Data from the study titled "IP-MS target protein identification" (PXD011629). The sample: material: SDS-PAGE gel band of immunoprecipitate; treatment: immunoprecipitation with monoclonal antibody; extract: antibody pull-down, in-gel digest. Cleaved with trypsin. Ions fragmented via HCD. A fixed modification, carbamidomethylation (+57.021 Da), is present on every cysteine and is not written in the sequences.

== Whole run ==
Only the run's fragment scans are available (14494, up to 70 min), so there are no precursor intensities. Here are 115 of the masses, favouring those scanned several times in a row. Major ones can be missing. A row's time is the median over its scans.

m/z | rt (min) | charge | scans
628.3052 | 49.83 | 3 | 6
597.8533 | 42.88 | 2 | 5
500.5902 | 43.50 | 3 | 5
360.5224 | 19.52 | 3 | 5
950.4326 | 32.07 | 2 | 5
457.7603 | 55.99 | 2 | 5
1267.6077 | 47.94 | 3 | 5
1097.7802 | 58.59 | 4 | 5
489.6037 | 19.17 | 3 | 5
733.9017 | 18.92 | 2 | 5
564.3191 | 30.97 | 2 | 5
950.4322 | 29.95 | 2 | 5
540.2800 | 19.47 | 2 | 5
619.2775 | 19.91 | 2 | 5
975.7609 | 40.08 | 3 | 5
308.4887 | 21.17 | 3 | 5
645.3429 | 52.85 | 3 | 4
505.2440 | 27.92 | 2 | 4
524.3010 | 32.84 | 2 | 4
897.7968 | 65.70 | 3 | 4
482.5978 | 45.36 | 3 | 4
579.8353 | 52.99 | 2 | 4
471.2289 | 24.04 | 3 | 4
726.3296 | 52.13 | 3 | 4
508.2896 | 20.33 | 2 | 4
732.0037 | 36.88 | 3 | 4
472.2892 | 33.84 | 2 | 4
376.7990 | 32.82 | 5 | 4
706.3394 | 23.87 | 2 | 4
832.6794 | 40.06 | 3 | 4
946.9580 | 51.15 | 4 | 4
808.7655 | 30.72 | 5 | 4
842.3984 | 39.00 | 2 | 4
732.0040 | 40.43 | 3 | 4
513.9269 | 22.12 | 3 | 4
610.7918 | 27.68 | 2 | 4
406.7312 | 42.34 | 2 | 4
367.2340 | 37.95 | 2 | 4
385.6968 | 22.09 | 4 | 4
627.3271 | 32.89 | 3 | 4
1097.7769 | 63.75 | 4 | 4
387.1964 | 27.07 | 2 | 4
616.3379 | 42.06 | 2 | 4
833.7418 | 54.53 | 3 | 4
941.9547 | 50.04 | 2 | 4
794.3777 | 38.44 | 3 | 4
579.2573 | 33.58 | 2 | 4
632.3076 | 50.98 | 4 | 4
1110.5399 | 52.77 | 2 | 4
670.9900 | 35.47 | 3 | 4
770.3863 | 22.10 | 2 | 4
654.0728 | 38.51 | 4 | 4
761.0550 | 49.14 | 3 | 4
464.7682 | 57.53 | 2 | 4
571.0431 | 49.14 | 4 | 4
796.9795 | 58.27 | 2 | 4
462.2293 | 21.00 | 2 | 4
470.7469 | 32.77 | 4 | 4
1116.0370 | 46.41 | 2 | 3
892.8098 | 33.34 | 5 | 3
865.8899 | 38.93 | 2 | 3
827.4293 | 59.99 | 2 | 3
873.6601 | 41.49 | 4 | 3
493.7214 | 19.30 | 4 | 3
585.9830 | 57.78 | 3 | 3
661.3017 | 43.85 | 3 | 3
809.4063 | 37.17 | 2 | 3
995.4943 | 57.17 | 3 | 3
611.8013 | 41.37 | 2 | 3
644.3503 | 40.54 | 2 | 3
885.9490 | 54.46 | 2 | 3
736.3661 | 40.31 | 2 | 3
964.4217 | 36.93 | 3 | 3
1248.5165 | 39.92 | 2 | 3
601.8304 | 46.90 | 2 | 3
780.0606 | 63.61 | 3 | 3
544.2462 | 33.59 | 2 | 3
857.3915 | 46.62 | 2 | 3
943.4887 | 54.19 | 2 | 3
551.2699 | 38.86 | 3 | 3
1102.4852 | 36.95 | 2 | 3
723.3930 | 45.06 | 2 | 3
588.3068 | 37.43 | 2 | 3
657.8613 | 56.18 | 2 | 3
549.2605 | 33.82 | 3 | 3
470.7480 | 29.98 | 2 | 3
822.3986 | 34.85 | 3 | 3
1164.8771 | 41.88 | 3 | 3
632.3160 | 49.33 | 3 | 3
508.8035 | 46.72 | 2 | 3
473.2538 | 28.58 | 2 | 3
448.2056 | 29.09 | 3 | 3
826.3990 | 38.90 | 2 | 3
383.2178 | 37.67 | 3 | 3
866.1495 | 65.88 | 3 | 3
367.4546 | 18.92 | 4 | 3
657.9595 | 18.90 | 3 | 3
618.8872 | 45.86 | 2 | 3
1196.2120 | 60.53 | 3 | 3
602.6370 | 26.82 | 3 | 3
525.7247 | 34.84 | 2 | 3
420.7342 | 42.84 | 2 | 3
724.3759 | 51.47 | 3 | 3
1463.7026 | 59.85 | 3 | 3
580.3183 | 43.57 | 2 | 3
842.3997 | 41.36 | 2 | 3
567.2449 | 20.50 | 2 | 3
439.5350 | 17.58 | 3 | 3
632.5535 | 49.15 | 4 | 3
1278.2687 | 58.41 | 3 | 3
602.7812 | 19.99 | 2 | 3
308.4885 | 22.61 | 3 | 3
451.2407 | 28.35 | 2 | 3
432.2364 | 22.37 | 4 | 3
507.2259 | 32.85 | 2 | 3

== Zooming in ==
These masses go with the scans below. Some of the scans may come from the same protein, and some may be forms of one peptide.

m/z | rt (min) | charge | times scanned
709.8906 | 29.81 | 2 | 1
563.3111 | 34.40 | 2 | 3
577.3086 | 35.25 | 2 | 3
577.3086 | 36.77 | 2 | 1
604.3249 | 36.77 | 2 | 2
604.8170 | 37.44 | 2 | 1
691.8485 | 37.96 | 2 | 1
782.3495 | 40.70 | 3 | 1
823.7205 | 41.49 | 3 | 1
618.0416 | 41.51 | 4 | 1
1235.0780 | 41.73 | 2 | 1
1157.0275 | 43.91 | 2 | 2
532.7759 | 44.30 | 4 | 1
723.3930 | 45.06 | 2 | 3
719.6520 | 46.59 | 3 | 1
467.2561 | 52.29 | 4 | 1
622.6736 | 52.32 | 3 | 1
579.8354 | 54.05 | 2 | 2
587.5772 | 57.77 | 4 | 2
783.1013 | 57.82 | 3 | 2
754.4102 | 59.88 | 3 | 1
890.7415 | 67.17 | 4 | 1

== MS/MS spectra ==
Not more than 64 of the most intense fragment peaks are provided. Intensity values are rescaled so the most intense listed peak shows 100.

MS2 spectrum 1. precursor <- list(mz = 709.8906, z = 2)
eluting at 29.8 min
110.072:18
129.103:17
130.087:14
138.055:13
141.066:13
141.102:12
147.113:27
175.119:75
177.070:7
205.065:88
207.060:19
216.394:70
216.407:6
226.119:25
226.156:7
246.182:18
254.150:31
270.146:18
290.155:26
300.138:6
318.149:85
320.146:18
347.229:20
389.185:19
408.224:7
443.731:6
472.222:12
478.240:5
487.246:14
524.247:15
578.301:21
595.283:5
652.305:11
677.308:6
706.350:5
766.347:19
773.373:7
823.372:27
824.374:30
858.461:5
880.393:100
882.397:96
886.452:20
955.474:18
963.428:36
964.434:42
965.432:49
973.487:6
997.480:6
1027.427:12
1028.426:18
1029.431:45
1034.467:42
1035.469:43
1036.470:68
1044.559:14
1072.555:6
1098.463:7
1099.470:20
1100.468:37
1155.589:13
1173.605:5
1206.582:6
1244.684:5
Assignments:
ion	m/z
y1 +K	147.113
y2 +V	246.182
y3 +T	347.229
b7	773.373
b8 +I	886.452
b8²⁺	443.731
b9 +S	973.487
b9²⁺	487.246
b10 +V	1072.555
b11 +T	1173.605
y1-H2O	129.103
y1-NH3	130.087
b9-H2O	955.474
b9-H2O²⁺	478.240
b11-H2O	1155.589
b11-H2O²⁺	578.301
a8	858.461
a10	1044.559
Imm-H	110.072
Best hit: HRYTSAGISVTVK, fairly confident, 90%

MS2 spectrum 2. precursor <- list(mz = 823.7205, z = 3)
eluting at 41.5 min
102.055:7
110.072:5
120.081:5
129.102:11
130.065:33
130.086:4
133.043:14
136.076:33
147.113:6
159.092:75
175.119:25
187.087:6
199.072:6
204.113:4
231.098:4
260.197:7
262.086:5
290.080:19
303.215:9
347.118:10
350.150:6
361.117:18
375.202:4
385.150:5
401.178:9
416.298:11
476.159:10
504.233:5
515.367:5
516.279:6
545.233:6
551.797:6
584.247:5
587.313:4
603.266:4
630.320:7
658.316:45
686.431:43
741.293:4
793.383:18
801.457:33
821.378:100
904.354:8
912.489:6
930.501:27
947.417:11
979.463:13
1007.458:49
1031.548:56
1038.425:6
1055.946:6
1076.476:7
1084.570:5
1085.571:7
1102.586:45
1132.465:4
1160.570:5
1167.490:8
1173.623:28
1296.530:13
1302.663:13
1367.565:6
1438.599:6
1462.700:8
Assignments:
ion	m/z
y1 +R	175.119
y2 +K	303.215
y3 +L	416.298
y4 +V	515.367
y6 +GN	686.431
y7 +D	801.457
y8 +E	930.501
y9 +T	1031.548
y9²⁺	516.279
y10 +A	1102.586
y10²⁺	551.797
y11 +A	1173.623
y11²⁺	587.313
y12 +E	1302.663
y13 +C	1462.700
b3 +RED	401.178
b5 +SG	545.233
b6 +L	658.316
b7 +Y	821.378
b8 +W	1007.458
b8²⁺	504.233
b9 +C	1167.490
b9²⁺	584.247
b10 +E	1296.530
b11 +A	1367.565
b12 +A	1438.599
y8-H2O	912.489
y10-H2O	1084.570
a6	630.320
a7	793.383
a8	979.463
int(TE)	231.098
int(CE-CO)	262.086
int(CE)	290.080
int(WC)	347.118
int(YW)	350.150
int(CEA)	361.117
int(WCE)	476.159
Imm-E	102.055
Imm-C(cam)	133.043
Imm-Y	136.076
Imm-W	159.092
y10-H2O M+1	1085.571
Best hit: REDSGLYWCEAATEDGNVLKR, confident, 99%

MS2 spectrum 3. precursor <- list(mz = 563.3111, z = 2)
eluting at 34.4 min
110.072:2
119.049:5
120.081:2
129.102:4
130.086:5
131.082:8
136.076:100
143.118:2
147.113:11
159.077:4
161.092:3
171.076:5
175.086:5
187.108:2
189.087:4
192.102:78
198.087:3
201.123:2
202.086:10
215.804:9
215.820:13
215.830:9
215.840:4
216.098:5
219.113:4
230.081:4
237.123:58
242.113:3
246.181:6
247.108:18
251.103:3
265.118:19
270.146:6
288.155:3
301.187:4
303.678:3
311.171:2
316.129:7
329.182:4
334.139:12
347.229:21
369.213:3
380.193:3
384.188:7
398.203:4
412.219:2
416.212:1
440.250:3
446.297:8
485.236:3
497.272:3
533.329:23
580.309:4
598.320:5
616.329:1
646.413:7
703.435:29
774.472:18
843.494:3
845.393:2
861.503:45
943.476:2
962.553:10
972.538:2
Against scan 1, the neutral mass is about 293.16 Da lighter. Recurring here: scan 1's y1, y2 and y3.
Assignments:
ion	m/z
y1 +K	147.113
y2 +V	246.181
y3 +T	347.229
y4 +V	446.297
y5 +S	533.329
y6 +I	646.413
y7 +G	703.435
y8 +A	774.472
y9 +S	861.503
y10 +T	962.553
b2 +YT	265.118
y1-H2O	129.102
y1-NH3	130.086
y9-H2O	843.494
b2-H2O	247.108
b3-H2O	334.139
a2	237.123
int(SA-CO)	131.082
int(SA)	159.077
int(TS-CO)	161.092
int(TS-H2O)	171.076
int(SV)	187.108
int(TS)	189.087
int(SAG-H2O)	198.087
int(IS)	201.123
int(SAG)	216.098
int(SVT-H2O)	270.146
int(SVT)	288.155
int(SAGI)	329.182
Imm-Y	136.076
Best hit: YTSAGISVTVK, confident, 99%

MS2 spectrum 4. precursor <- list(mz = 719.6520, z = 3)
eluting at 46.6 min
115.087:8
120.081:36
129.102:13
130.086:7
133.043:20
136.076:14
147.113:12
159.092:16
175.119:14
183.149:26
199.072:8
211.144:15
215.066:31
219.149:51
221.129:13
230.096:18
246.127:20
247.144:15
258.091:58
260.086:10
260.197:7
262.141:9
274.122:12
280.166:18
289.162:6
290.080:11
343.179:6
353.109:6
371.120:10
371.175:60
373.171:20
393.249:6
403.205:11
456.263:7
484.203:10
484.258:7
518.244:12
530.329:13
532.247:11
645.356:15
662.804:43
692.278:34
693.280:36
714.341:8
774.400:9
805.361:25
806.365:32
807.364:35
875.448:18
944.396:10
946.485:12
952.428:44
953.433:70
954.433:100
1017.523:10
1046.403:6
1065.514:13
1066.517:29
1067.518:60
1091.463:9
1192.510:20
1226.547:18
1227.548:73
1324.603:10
Assignments:
ion	m/z
y1 +K	147.113
y2 +L	260.197
y5 +GNV	530.329
y6 +D	645.356
y7 +E	774.400
y8 +T	875.448
y9 +A	946.485
y10 +A	1017.523
y1-H2O	129.102
y1-NH3	130.086
b4-H2O	371.120
b5-H2O	484.203
Imm-C(cam)	133.043
Imm-Y	136.076
Imm-W	159.092
Best hit: EDSGLYWCEAATEDGNVLK, fairly confident, 90%
Probably mixed in: LPCIFICENNR (2+), giving y1 175.119, b2 211.144, y2 289.162, b3 371.175, y3 403.205, b4 484.258, y4 532.247, y5 692.278, y6 805.361, y7 952.428, y8 1065.514

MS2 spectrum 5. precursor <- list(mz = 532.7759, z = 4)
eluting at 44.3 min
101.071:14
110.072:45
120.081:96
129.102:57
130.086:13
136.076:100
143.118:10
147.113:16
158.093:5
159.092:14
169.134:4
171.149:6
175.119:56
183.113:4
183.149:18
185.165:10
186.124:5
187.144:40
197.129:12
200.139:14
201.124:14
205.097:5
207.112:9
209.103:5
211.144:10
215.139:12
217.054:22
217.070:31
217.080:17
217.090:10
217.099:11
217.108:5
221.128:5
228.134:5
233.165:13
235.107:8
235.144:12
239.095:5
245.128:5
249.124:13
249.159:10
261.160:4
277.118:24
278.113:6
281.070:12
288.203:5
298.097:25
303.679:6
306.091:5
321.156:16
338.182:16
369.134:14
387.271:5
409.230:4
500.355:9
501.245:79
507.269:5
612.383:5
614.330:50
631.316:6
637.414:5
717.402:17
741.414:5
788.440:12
Assignments:
ion	m/z
y1 +R	175.119
y2 +Y	338.182
y3 +Y	501.245
y4 +L	614.330
b2 +CH	298.097
b3 +A	369.134
b4²⁺ +W	278.113
y1-NH3	158.093
y2-NH3	321.156
Imm-H	110.072
Imm-Y	136.076
Imm-W	159.092
Best hit: CHAWKDKLVYNVLYYR, fairly confident, 90%

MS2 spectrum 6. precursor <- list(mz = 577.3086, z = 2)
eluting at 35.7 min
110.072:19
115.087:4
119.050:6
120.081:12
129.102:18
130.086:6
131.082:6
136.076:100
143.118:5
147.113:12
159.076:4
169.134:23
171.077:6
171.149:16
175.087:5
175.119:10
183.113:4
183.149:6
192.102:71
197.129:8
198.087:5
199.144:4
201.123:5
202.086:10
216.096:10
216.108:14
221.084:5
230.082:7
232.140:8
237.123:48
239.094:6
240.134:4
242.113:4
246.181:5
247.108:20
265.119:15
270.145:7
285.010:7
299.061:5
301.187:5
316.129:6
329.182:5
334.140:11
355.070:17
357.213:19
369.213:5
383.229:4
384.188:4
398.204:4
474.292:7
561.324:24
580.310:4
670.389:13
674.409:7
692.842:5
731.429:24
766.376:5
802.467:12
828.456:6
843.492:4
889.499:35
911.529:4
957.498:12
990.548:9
Relative to scan 3, the neutral mass is about 27.99 Da heavier. Recurring here: scan 3's b2, y1 and y2. Moved by the same mass: that scan's y4 to 474.292, y5 to 561.324, y6 to 674.409, y7 to 731.429, y8 to 802.467.
Assignments:
ion	m/z
y1 +K	147.113
y2 +V	246.181
y4 +VT(+27.99)	474.292
y5 +S	561.324
y6 +I	674.409
y7 +G	731.429
y8 +A	802.467
y9 +S	889.499
y10 +T	990.548
b2 +YT	265.119
y1-H2O	129.102
y1-NH3	130.086
y3-H2O	357.213
b2-H2O	247.108
b3-H2O	334.140
a2	237.123
int(SA-CO)	131.082
int(SA)	159.076
int(IS-H2O)	183.113
int(IS)	201.123
int(SAGI)	329.182
Imm-Y	136.076
Best hit: YTSAGISVT(+27.99)VK, leaning, 80%; else YTSAGIS(+27.99)VTVK, doubtful, 5%
The fragments leave the site open.

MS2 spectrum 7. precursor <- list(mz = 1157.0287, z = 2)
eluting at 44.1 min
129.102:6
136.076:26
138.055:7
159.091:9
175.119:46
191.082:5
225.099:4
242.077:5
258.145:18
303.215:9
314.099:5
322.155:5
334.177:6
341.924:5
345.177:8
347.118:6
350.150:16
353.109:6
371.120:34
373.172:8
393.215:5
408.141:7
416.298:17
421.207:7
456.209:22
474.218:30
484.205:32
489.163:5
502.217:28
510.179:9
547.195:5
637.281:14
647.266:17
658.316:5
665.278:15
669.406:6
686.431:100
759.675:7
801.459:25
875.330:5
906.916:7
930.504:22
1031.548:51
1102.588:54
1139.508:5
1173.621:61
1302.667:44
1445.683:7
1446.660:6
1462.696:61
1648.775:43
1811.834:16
Against scan 2, the neutral mass is about 156.10 Da lighter. Shared peaks include scan 2's y6, y7, y8, y9, y10, y11, y12 and y13. Shifted by that mass: that scan's b6 to 502.217 (b5 here), b7 to 665.278 (b6 here).
Assignments:
ion	m/z
y1 +R	175.119
y2 +K	303.215
y3 +L	416.298
y6 +GNV	686.431
y7 +D	801.459
y8 +E	930.504
y9 +T	1031.548
y10 +A	1102.588
y11 +A	1173.621
y12 +E	1302.667
y13 +C	1462.696
y14 +W	1648.775
y15 +Y	1811.834
b5	502.217
b6 +Y	665.278
y6-NH3	669.406
b3-H2O	314.099
b4-H2O	371.120
b5-H2O	484.205
b6-H2O	647.266
a5	474.218
a6	637.281
int(SGL)	258.145
int(YW-CO)	322.155
int(GLY)	334.177
int(WC)	347.118
int(YW)	350.150
int(DSGL)	373.172
int(SGLY)	421.207
int(YWC)	510.179
int(WCEA)	547.195
Imm-Y	136.076
Imm-W	159.091
Best hit: EDSGLYWCEAATEDGNVLKR, confident, 99%

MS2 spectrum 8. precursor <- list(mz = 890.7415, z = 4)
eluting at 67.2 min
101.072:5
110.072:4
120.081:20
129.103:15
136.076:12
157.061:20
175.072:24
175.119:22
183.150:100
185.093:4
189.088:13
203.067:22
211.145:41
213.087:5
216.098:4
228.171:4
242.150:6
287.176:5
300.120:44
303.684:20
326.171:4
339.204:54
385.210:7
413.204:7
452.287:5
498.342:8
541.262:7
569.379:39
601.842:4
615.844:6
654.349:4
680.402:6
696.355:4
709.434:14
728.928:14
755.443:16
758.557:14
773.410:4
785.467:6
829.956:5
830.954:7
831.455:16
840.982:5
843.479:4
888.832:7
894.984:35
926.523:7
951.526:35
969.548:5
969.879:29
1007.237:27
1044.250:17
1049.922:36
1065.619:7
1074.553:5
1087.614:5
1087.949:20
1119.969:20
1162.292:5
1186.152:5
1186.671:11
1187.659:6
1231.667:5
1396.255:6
Assignments:
ion	m/z
y1 +R	175.119
y5	569.379
y7 +GE	755.443
y11	1231.667
y15²⁺	830.954
y16²⁺ +Q	894.984
y17²⁺ +L	951.526
y21²⁺	1186.152
y23³⁺ +HR	888.832
y24³⁺ +I	926.523
y25³⁺ +E	969.548
y26³⁺ +L	1007.237
y27³⁺ +Q	1049.922
y28³⁺ +I	1087.614
y29³⁺ +P	1119.969
b2 +SD	203.067
b3 +P	300.120
b4 +I	413.204
b5 +Q	541.262
b6 +L	654.349
b13²⁺	773.410
b14²⁺ +L	829.956
a2	175.072
a4	385.210
int(PI-CO)	183.150
int(DP-CO)	185.093
int(PI)	211.145
int(DP)	213.087
int(IQ)	242.150
int(DPI)	326.171
int(PIQ)	339.204
int(PIQL)	452.287
Imm-Q	101.072
Imm-H	110.072
Imm-F	120.081
Best hit: SDPIQLEIHRGWLLLQVSSRVFTEGEPLALR, confident, 99%

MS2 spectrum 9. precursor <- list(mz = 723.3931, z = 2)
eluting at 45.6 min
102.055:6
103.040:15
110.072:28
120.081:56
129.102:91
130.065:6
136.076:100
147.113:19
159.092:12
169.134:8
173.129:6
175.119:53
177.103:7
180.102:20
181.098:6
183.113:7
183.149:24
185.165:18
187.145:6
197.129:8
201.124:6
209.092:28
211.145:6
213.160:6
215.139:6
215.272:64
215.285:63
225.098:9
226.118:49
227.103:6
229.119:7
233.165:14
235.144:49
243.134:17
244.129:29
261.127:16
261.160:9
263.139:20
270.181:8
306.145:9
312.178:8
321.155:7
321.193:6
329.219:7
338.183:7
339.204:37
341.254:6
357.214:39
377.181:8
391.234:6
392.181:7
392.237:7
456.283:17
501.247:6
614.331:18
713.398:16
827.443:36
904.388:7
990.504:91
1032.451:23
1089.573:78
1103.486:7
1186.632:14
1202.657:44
Against scan 5, this peptide measures about 682.30 Da lighter. Shared peaks include that scan's y1, y2, y3 and y4.
Assignments:
ion	m/z
y1 +R	175.119
y2 +Y	338.183
y3 +Y	501.247
y4 +L	614.331
y5 +V	713.398
y6 +N	827.443
y7 +Y	990.504
y8 +V	1089.573
y9 +L	1202.657
b2 +DK	244.129
b3 +L	357.214
b4 +V	456.283
y2-NH3	321.155
b2-H2O	226.118
b2-NH3	227.103
b3-H2O	339.204
a3	329.219
int(LV-CO)	185.165
int(LV)	213.160
int(VY-CO)	235.144
int(VY)	263.139
int(KLV)	341.254
int(VYN)	377.181
Imm-Y	136.076
Best hit: DKLVYNVLYYR, confident, 99%

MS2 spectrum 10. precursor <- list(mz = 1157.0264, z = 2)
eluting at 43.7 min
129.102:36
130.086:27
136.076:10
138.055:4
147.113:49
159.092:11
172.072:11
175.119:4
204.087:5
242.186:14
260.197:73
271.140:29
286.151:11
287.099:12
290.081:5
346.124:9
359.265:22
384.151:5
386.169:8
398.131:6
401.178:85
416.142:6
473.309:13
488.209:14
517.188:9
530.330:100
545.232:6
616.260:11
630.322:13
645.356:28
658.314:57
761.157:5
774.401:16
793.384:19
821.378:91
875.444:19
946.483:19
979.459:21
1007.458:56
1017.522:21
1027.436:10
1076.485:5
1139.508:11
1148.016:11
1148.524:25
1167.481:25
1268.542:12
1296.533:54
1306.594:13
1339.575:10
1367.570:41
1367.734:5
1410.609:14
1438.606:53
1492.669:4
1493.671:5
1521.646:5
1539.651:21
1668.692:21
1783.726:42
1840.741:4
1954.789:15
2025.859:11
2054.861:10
Against scan 2, this peptide measures about 156.10 Da lighter. Recurring here: that scan's b5, b6, b7, b8, b9, b10, b11 and b12. Shifted by that mass: scan 2's y2 to 147.113 (y1 here), y3 to 260.197 (y2 here), y4 to 359.265 (y3 here), y6 to 530.330 (y5 here), y7 to 645.356 (y6 here).
Assignments:
ion	m/z
y1 +K	147.113
y2 +L	260.197
y3 +V	359.265
y4 +N	473.309
y5 +G	530.330
y6 +D	645.356
y7 +E	774.401
y8 +T	875.444
y9 +A	946.483
y10 +A	1017.522
y12 +CE	1306.594
y13 +W	1492.669
b2 +RE	286.151
b3 +D	401.178
b4 +S	488.209
b5 +G	545.232
b6 +L	658.314
b7 +Y	821.378
b8 +W	1007.458
b9 +C	1167.481
b10 +E	1296.533
b11 +A	1367.570
b12 +A	1438.606
b13 +T	1539.651
b14 +E	1668.692
b15 +D	1783.726
b16 +G	1840.741
b17 +N	1954.789
b18²⁺ +V	1027.436
y1-H2O	129.102
y1-NH3	130.086
y2-H2O	242.186
b3-NH3	384.151
b13-H2O	1521.646
a6	630.322
a7	793.384
a8	979.459
a10	1268.542
a11	1339.575
a12	1410.609
parent-H2O²⁺	1148.016
int(GN)	172.072
int(GNV)	271.140
int(DGN)	287.099
int(CE)	290.081
int(TED)	346.124
int(DGNV)	386.169
int(EDGN)	416.142
Imm-Y	136.076
Imm-W	159.092
parent-H2O²⁺ M+1	1148.524
y13 M+1	1493.671
Best hit: REDSGLYWCEAATEDGNVLK, confident, 99%

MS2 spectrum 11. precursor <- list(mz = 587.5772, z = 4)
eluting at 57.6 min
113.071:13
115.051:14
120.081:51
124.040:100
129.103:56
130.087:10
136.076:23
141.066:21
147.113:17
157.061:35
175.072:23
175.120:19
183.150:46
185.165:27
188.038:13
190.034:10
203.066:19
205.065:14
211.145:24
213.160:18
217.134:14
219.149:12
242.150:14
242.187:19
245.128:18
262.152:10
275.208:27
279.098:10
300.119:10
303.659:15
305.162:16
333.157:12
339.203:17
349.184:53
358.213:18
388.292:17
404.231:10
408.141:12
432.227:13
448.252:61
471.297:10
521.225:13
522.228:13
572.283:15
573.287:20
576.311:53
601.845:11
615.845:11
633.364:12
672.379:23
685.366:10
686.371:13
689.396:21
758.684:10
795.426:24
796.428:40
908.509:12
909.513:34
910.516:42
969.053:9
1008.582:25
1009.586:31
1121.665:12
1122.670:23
Against scan 8, the neutral mass is about 1212.66 Da lighter. Shared peaks include that scan's b2, b3 and y1.
Assignments:
ion	m/z
y1 +R	175.120
y2 +S	262.152
y3 +S	349.184
y4 +V	448.252
y5 +Q	576.311
y6 +L	689.396
b2 +SD	203.066
b3 +P	300.119
a2	175.072
int(PIQ)	339.203
Best hit: SDPIQLEIHRGWLLLQVSSR, fairly confident, 90%

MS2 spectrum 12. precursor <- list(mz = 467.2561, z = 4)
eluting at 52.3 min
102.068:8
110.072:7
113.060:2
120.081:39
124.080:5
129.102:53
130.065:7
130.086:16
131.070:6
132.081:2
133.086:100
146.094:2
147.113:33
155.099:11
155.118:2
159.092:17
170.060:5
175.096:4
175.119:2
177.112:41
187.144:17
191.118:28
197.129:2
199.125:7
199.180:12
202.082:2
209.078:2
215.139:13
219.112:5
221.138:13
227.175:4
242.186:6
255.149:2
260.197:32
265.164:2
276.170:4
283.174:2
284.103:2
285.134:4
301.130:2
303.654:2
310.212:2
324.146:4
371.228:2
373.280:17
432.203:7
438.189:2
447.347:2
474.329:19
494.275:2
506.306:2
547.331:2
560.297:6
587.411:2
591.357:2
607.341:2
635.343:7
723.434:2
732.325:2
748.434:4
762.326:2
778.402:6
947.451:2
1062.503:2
Assignments:
ion	m/z
y1 +K	147.113
y2 +L	260.197
y3 +I	373.280
y3²⁺	187.144
y4 +T	474.329
y5 +L	587.411
b2 +AF	219.112
b4 +KF	494.275
b6 +FH	778.402
y1-H2O	129.102
y1-NH3	130.086
y2-H2O	242.186
b7-NH3	947.451
a2	191.118
int(FFH)	432.203
int(HWN)	438.189
int(KFFH)	560.297
Imm-H	110.072
Imm-F	120.081
Imm-W	159.092
Best hit: AFKFFHWNSNLTILK, confident, 99%

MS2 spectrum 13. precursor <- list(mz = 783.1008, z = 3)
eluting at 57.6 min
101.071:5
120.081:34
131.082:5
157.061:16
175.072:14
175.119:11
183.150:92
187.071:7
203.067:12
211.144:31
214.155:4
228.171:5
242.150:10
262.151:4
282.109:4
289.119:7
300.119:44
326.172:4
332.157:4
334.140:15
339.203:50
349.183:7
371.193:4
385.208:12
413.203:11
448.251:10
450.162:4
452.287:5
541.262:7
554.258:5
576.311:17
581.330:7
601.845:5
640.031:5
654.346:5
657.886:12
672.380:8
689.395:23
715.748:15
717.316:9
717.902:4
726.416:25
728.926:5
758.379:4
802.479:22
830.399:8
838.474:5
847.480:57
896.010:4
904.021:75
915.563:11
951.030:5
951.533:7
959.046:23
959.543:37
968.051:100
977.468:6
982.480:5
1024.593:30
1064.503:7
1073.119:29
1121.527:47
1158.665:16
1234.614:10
Same neutral mass as scan 11, in a different charge state and at about the same time. Shared peaks include scan 11's b2, b3, y1, y2, y3, y4, y5 and y6.
Assignments:
ion	m/z
y1 +R	175.119
y2 +S	262.151
y3 +S	349.183
y4 +V	448.251
y5 +Q	576.311
y6 +L	689.395
y7 +L	802.479
y8 +L	915.563
y10 +GW	1158.665
y11²⁺ +R	657.886
y12²⁺ +H	726.416
y14²⁺ +EI	847.480
y15²⁺ +L	904.021
y16²⁺ +Q	968.051
y17²⁺ +I	1024.593
y18²⁺ +P	1073.119
y18³⁺	715.748
b2 +SD	203.067
b3 +P	300.119
b4 +I	413.203
b5 +Q	541.262
b6 +L	654.346
y3-NH3	332.157
y12-NH3²⁺	717.902
y14-H2O²⁺	838.474
y16-H2O²⁺	959.046
y16-NH3²⁺	959.543
b3-H2O	282.109
a2	175.072
a4	385.208
int(PI-CO)	183.150
int(PI)	211.144
int(IQ-CO)	214.155
int(IQ)	242.150
int(DPI)	326.172
int(PIQ)	339.203
int(QLE)	371.193
int(PIQL)	452.287
int(PIQLE)	581.330
Imm-Q	101.071
Best hit: SDPIQLEIHRGWLLLQVSSR, confident, 99%

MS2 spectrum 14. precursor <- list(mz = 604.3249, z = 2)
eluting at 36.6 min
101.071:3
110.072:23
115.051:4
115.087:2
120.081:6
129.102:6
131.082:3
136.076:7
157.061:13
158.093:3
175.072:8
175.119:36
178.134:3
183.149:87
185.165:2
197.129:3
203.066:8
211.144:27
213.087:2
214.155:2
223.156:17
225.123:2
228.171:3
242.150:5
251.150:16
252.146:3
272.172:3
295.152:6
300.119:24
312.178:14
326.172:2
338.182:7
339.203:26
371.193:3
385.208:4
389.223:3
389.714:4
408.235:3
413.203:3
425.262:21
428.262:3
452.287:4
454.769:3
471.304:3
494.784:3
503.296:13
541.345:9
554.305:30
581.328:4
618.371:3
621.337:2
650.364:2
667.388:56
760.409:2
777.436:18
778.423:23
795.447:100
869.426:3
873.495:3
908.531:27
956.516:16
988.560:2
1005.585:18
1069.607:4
Against scan 11, the neutral mass is about 1139.64 Da lighter. Recurring here: that scan's b2, b3 and y1.
Assignments:
ion	m/z
y1 +R	175.119
y2 +H	312.178
y3 +I	425.262
y4 +E	554.305
y5 +L	667.388
y6 +Q	795.447
y7 +I	908.531
y7²⁺	454.769
y8 +P	1005.585
y8²⁺	503.296
b2 +SD	203.066
b3 +P	300.119
b4 +I	413.203
y1-NH3	158.093
y2-NH3	295.152
y3-NH3	408.235
y5-NH3	650.364
y6-H2O	777.436
y6-NH3	778.423
y6-H2O²⁺	389.223
y6-NH3²⁺	389.714
y8-NH3	988.560
y8-NH3²⁺	494.784
a2	175.072
a4	385.208
int(PI-CO)	183.149
int(PI)	211.144
int(DP)	213.087
int(IQ-CO)	214.155
int(IH-CO)	223.156
int(IQ)	242.150
int(IH)	251.150
int(DPI)	326.172
int(PIQ)	339.203
int(QLE)	371.193
int(PIQL)	452.287
int(PIQLE)	581.328
Imm-Q	101.071
Imm-H	110.072
Best hit: SDPIQLEIHR, confident, 99%

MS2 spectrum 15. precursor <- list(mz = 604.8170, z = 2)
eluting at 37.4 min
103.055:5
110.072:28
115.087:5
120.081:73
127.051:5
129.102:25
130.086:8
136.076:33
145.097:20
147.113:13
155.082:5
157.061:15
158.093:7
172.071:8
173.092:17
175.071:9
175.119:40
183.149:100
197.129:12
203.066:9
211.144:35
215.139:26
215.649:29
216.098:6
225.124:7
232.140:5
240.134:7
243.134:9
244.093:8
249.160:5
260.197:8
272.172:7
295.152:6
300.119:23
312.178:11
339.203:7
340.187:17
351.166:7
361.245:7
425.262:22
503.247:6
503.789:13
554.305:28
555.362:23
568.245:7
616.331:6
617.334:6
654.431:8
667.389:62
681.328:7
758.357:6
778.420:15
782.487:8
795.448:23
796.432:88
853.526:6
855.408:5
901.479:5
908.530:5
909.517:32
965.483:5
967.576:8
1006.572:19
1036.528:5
Against scan 14, this peptide measures about 0.98 Da heavier. The peaks in common include that scan's b2, b3, y1, y2, y3, y4 and y5. Moved by the same mass, divided by the ion's charge: that scan's y6 to 796.432, y7 to 909.517, y8 to 1006.572, y8²⁺ to 503.789.
Assignments:
ion	m/z
y1 +R	175.119
y2 +H	312.178
y3 +I	425.262
y4 +E	554.305
y5 +L	667.389
y6 +Q(+0.98)	796.432
y7 +I	909.517
y8 +P	1006.572
y8²⁺	503.789
b2 +SD	203.066
b3 +P	300.119
y1-NH3	158.093
y2-NH3	295.152
y6-H2O	778.420
a2	175.071
int(PIQ(+0.98))	340.187
Imm-H	110.072
Best hit: SDPIQ(+0.98)LEIHR, fairly confident, 95%

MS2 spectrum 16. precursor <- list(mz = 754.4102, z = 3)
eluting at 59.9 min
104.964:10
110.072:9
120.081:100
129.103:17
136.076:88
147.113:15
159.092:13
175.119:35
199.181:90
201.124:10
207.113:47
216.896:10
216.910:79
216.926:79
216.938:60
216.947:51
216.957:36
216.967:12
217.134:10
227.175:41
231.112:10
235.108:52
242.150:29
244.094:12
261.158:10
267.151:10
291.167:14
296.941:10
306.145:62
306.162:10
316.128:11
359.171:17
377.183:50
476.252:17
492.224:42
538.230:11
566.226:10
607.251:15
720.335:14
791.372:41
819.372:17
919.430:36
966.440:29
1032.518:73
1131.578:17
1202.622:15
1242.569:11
Assignments:
ion	m/z
y1 +K	147.113
y3 +GS	291.167
y7	819.372
y8 +F	966.440
b2 +LL	227.175
y1-H2O	129.103
a2	199.181
Imm-F	120.081
Imm-Y	136.076
Best hit: LLLQRPGLQLYFSFYMGSK, fairly confident, 90%

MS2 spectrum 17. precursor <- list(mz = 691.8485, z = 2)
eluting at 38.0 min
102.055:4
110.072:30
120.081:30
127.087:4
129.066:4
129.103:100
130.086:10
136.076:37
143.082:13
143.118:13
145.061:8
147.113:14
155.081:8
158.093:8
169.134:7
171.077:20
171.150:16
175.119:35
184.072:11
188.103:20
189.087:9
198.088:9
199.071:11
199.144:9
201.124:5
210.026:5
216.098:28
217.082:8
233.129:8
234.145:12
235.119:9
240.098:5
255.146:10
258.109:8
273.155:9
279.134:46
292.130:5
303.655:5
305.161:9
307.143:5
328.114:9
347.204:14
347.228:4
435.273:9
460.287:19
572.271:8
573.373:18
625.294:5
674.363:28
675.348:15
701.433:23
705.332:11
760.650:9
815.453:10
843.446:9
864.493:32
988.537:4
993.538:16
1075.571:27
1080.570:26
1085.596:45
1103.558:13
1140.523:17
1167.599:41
Assignments:
ion	m/z
y1 +R	175.119
y3 +TA	347.204
y4 +L	460.287
y5 +I	573.373
y6 +Q	701.433
y7 +Y	864.493
y8 +E	993.538
y9 +S	1080.570
y10 +S	1167.599
b2 +NT	216.098
y1-NH3	158.093
b2-H2O	198.088
b2-NH3	199.071
a2	188.103
Imm-E	102.055
Imm-Y	136.076
Best hit: NTSSEYQILTAR, confident, 99%

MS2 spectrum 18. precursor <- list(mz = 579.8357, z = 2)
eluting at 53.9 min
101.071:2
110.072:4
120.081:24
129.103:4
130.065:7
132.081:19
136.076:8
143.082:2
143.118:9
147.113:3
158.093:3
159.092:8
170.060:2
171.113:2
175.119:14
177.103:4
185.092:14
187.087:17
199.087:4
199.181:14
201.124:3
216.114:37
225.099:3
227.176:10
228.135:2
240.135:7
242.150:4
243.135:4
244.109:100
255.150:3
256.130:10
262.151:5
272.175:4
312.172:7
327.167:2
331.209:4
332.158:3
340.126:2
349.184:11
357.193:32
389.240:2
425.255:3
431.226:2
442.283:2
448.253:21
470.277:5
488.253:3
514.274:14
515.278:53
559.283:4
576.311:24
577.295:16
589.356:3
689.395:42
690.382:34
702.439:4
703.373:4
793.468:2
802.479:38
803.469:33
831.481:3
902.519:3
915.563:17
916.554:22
Compared with scan 11, the neutral mass is about 1188.62 Da lighter. The peaks in common include scan 11's y1, y2, y3, y4, y5 and y6.
Assignments:
ion	m/z
y1 +R	175.119
y2 +S	262.151
y3 +S	349.184
y4 +V	448.253
y5 +Q	576.311
y6 +L	689.395
y7 +L	802.479
y8 +L	915.563
b2 +GW	244.109
b3 +L	357.193
b4 +L	470.277
y1-NH3	158.093
y3-NH3	332.158
y4-NH3	431.226
y5-NH3	559.283
b7-NH3	793.468
a2	216.114
a4	442.283
int(LL-CO)	199.181
int(LL)	227.176
int(QV)	228.135
int(LQ)	242.150
Imm-Q	101.071
Imm-W	159.092
Best hit: GWLLLQVSSR, confident, 99%

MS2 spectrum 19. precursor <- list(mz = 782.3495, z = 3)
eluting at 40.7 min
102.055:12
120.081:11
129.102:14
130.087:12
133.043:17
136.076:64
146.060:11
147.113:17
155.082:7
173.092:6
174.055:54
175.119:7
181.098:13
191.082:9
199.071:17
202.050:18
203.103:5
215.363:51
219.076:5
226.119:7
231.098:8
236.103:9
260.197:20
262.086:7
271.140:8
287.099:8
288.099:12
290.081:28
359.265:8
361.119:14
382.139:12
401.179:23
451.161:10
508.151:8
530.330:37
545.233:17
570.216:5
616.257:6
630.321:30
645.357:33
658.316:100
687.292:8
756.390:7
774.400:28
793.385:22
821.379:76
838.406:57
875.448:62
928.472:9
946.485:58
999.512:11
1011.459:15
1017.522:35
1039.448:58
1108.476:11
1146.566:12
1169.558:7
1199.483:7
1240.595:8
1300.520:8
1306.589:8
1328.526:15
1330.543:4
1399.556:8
Compared with scan 10, this peptide measures about 31.99 Da heavier. The peaks in common include scan 10's y3, y5, y6, y7, y8, y9, y10 and y12. Shifted by that mass: scan 10's b8 to 1039.448, b9 to 1199.483, b10 to 1328.526, b11 to 1399.556.
Assignments:
ion	m/z
y1 +K	147.113
y2 +L	260.197
y3 +V	359.265
y5 +GN	530.330
y6 +D	645.357
y7 +E	774.400
y8 +T	875.448
y9 +A	946.485
y10 +A	1017.522
y11 +E	1146.566
y12 +C	1306.589
b3 +RED	401.179
b5 +SG	545.233
b6 +L	658.316
b7 +Y	821.379
b8 +W(+31.99)	1039.448
b9 +C	1199.483
b10 +E	1328.526
b11 +A	1399.556
y1-H2O	129.102
y1-NH3	130.087
y7-H2O	756.390
y9-H2O	928.472
y10-H2O	999.512
a6	630.321
a7	793.385
a8	1011.459
a10	1300.520
int(AT-H2O)	155.082
int(AT)	173.092
int(TE-CO)	203.103
int(TE)	231.098
int(CE-CO)	262.086
int(GNV)	271.140
int(DGN)	287.099
int(CE)	290.081
int(CEA)	361.119
int(YW(+31.99))	382.139
int(W(+31.99)CE)	508.151
Imm-E	102.055
Imm-C(cam)	133.043
Imm-Y	136.076
Best hit: REDSGLYW(+31.99)CEAATEDGNVLK, fairly confident, 90%

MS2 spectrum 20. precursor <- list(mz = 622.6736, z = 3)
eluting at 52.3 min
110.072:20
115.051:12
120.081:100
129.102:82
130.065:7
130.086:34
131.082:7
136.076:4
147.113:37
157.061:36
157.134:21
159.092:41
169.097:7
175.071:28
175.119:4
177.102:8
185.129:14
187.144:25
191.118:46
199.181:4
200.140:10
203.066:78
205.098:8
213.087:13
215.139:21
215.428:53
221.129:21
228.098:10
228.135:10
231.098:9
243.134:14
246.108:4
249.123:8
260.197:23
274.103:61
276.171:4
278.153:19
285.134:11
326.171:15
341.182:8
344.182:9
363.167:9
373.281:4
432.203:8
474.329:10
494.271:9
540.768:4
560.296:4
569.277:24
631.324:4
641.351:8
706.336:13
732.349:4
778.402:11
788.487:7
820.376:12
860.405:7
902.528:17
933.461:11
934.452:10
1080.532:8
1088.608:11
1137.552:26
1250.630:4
Same neutral mass as scan 12, at another charge and at about the same time. Recurring here: scan 12's b4, b6, y1, y2, y3, y3²⁺ and y4.
Assignments:
ion	m/z
y1 +K	147.113
y2 +L	260.197
y3 +I	373.281
y3²⁺	187.144
y4 +T	474.329
y7 +SNL	788.487
y8 +N	902.528
y9 +W	1088.608
b4	494.271
b6 +FH	778.402
y1-H2O	129.102
y1-NH3	130.086
a2	191.118
int(FFH)	432.203
int(KFFH)	560.296
Imm-H	110.072
Imm-F	120.081
Imm-W	159.092
Best hit: AFKFFHWNSNLTILK, confident, 99%
Probably mixed in: SDALETLGFLNHYQMK (3+), giving b2 203.066, b3 274.103, y2 278.153, y4 569.277, y5 706.336, y6 820.376, y7 933.461, b9 934.452, y8 1080.532, y9 1137.552, y10 1250.630

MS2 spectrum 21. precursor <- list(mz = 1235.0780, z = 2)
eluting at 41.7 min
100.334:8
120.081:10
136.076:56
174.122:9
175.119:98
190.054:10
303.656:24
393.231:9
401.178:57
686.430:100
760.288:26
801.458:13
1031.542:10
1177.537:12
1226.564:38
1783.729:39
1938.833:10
The same neutral mass as scan 2, at another charge and at about the same time. Recurring here: that scan's b3, y1, y6, y7 and y9.
Assignments:
ion	m/z
y1 +R	175.119
y6	686.430
y7 +D	801.458
y9 +TE	1031.542
b3 +RED	401.178
b15	1783.729
parent-NH3²⁺	1226.564
Imm-Y	136.076
Best hit: REDSGLYWCEAATEDGNVLKR, fairly confident, 90%

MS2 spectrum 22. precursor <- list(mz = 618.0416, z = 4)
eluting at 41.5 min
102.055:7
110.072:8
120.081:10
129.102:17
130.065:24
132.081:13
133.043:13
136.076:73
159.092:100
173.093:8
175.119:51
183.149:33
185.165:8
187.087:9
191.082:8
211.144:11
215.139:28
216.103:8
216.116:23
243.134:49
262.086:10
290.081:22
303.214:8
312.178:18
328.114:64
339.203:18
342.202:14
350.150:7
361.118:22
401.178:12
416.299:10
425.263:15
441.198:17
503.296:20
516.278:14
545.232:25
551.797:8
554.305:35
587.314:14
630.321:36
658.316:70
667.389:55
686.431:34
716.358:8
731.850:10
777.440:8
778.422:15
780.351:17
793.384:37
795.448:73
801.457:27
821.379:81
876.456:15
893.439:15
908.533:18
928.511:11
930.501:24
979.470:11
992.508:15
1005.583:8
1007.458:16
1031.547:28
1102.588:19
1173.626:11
The same neutral mass as scan 2, in a different charge state and at about the same time. Shared peaks include that scan's y7, y8, y9, y9²⁺, y10, y10²⁺, y11 and y11²⁺.
Assignments:
ion	m/z
y1 +R	175.119
y2 +K	303.214
y3 +L	416.299
y6 +GNV	686.431
y7 +D	801.457
y8 +E	930.501
y9 +T	1031.547
y9²⁺	516.278
y10 +A	1102.588
y10²⁺	551.797
y11 +A	1173.626
y11²⁺	587.314
y13²⁺ +CE	731.850
b3 +RED	401.178
b5 +SG	545.232
b6 +L	658.316
b7 +Y	821.379
b8 +W	1007.458
a6	630.321
a7	793.384
a8	979.470
int(AT)	173.093
int(CE-CO)	262.086
int(CE)	290.081
int(YW)	350.150
int(CEA)	361.118
Imm-E	102.055
Imm-C(cam)	133.043
Imm-Y	136.076
Imm-W	159.092
Best hit: REDSGLYWCEAATEDGNVLKR, confident, 99%

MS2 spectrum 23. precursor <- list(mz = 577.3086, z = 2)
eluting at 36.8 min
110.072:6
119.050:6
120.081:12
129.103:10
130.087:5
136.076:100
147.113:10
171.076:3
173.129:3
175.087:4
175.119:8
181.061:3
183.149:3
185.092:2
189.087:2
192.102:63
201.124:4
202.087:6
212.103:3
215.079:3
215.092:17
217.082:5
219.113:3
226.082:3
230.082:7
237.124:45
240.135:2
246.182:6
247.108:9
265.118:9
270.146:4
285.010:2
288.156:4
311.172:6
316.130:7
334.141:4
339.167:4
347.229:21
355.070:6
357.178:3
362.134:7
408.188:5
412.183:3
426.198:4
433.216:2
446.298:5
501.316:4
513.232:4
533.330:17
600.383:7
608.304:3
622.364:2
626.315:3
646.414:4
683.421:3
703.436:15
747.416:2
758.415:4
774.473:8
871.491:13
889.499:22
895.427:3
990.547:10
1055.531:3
Against scan 3, the neutral mass is about 27.99 Da heavier. Shared peaks include scan 3's y1, y2, y3, y4, y5, y6, y7 and y8. Moved by the same mass: that scan's y9 to 889.499, y10 to 990.547.
Assignments:
ion	m/z
y1 +K	147.113
y2 +V	246.182
y3 +T	347.229
y4 +V	446.298
y5 +S	533.330
y6 +I	646.414
y7 +G	703.436
y8 +A	774.473
y9 +S(+27.99)	889.499
y10 +T	990.547
b2 +YT	265.118
y1-H2O	129.103
y1-NH3	130.087
y9-H2O	871.491
b2-H2O	247.108
b3-H2O	362.134
a2	237.124
int(IS-CO)	173.129
int(TS(+27.99)-CO)	189.087
int(IS)	201.124
int(TS(+27.99))	217.082
int(SVT-H2O)	270.146
int(SVT)	288.156
int(S(+27.99)AGI)	357.178
Imm-Y	136.076
Best hit: YTS(+27.99)AGISVTVK, fairly confident, 90%

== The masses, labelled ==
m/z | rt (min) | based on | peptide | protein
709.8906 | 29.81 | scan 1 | HRYTSAGISVTVK | FCGR1A
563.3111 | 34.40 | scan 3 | YTSAGISVTVK | FCGR1A
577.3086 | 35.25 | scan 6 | YTSAGISVT(+27.99)VK (site uncertain) | FCGR1A
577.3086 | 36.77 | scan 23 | YTS(+27.99)AGISVTVK | FCGR1A
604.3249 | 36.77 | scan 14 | SDPIQLEIHR | FCGR1A (or a close relative)
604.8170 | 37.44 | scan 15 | SDPIQ(+0.98)LEIHR | FCGR1A (or a close relative)
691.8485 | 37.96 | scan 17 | NTSSEYQILTAR | FCGR1A
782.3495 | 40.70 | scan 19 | REDSGLYW(+31.99)CEAATEDGNVLK | FCGR1A
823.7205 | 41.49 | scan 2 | REDSGLYWCEAATEDGNVLKR | FCGR1A
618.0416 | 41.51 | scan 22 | REDSGLYWCEAATEDGNVLKR | FCGR1A
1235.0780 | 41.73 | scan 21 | REDSGLYWCEAATEDGNVLKR | FCGR1A
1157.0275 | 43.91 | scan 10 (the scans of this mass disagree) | REDSGLYWCEAATEDGNVLK | FCGR1A
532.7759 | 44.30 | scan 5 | CHAWKDKLVYNVLYYR | FCGR1A (or a close relative)
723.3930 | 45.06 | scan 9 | DKLVYNVLYYR | FCGR1A (or a close relative)
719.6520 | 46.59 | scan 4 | EDSGLYWCEAATEDGNVLK | FCGR1A
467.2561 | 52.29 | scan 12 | AFKFFHWNSNLTILK | FCGR1A (or a close relative)
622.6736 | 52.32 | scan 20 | AFKFFHWNSNLTILK | FCGR1A (or a close relative)
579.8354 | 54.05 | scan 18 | GWLLLQVSSR | FCGR1A (or a close relative)
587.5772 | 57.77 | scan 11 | SDPIQLEIHRGWLLLQVSSR | FCGR1A (or a close relative)
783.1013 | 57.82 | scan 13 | SDPIQLEIHRGWLLLQVSSR | FCGR1A (or a close relative)
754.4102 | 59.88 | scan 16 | LLLQRPGLQLYFSFYMGSK | FCGR1A
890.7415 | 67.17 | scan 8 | SDPIQLEIHRGWLLLQVSSRVFTEGEPLALR | FCGR1A

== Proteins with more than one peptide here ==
- Scans 1, 2, 3, 4, 5, 6, 7, 8, 9, 10, 11, 12, 13, 14, 15, 16, 17, 18, 19, 20, 21, 22 and 23: 15 peptides of High affinity immunoglobulin gamma Fc receptor I (FCGR1A, P12314, Homo sapiens). These scans cover residues 93-139, 143-157, 174-186, 216-234 and 240-272 of its 374 residues. 6 of the peptides could also come from a close relative.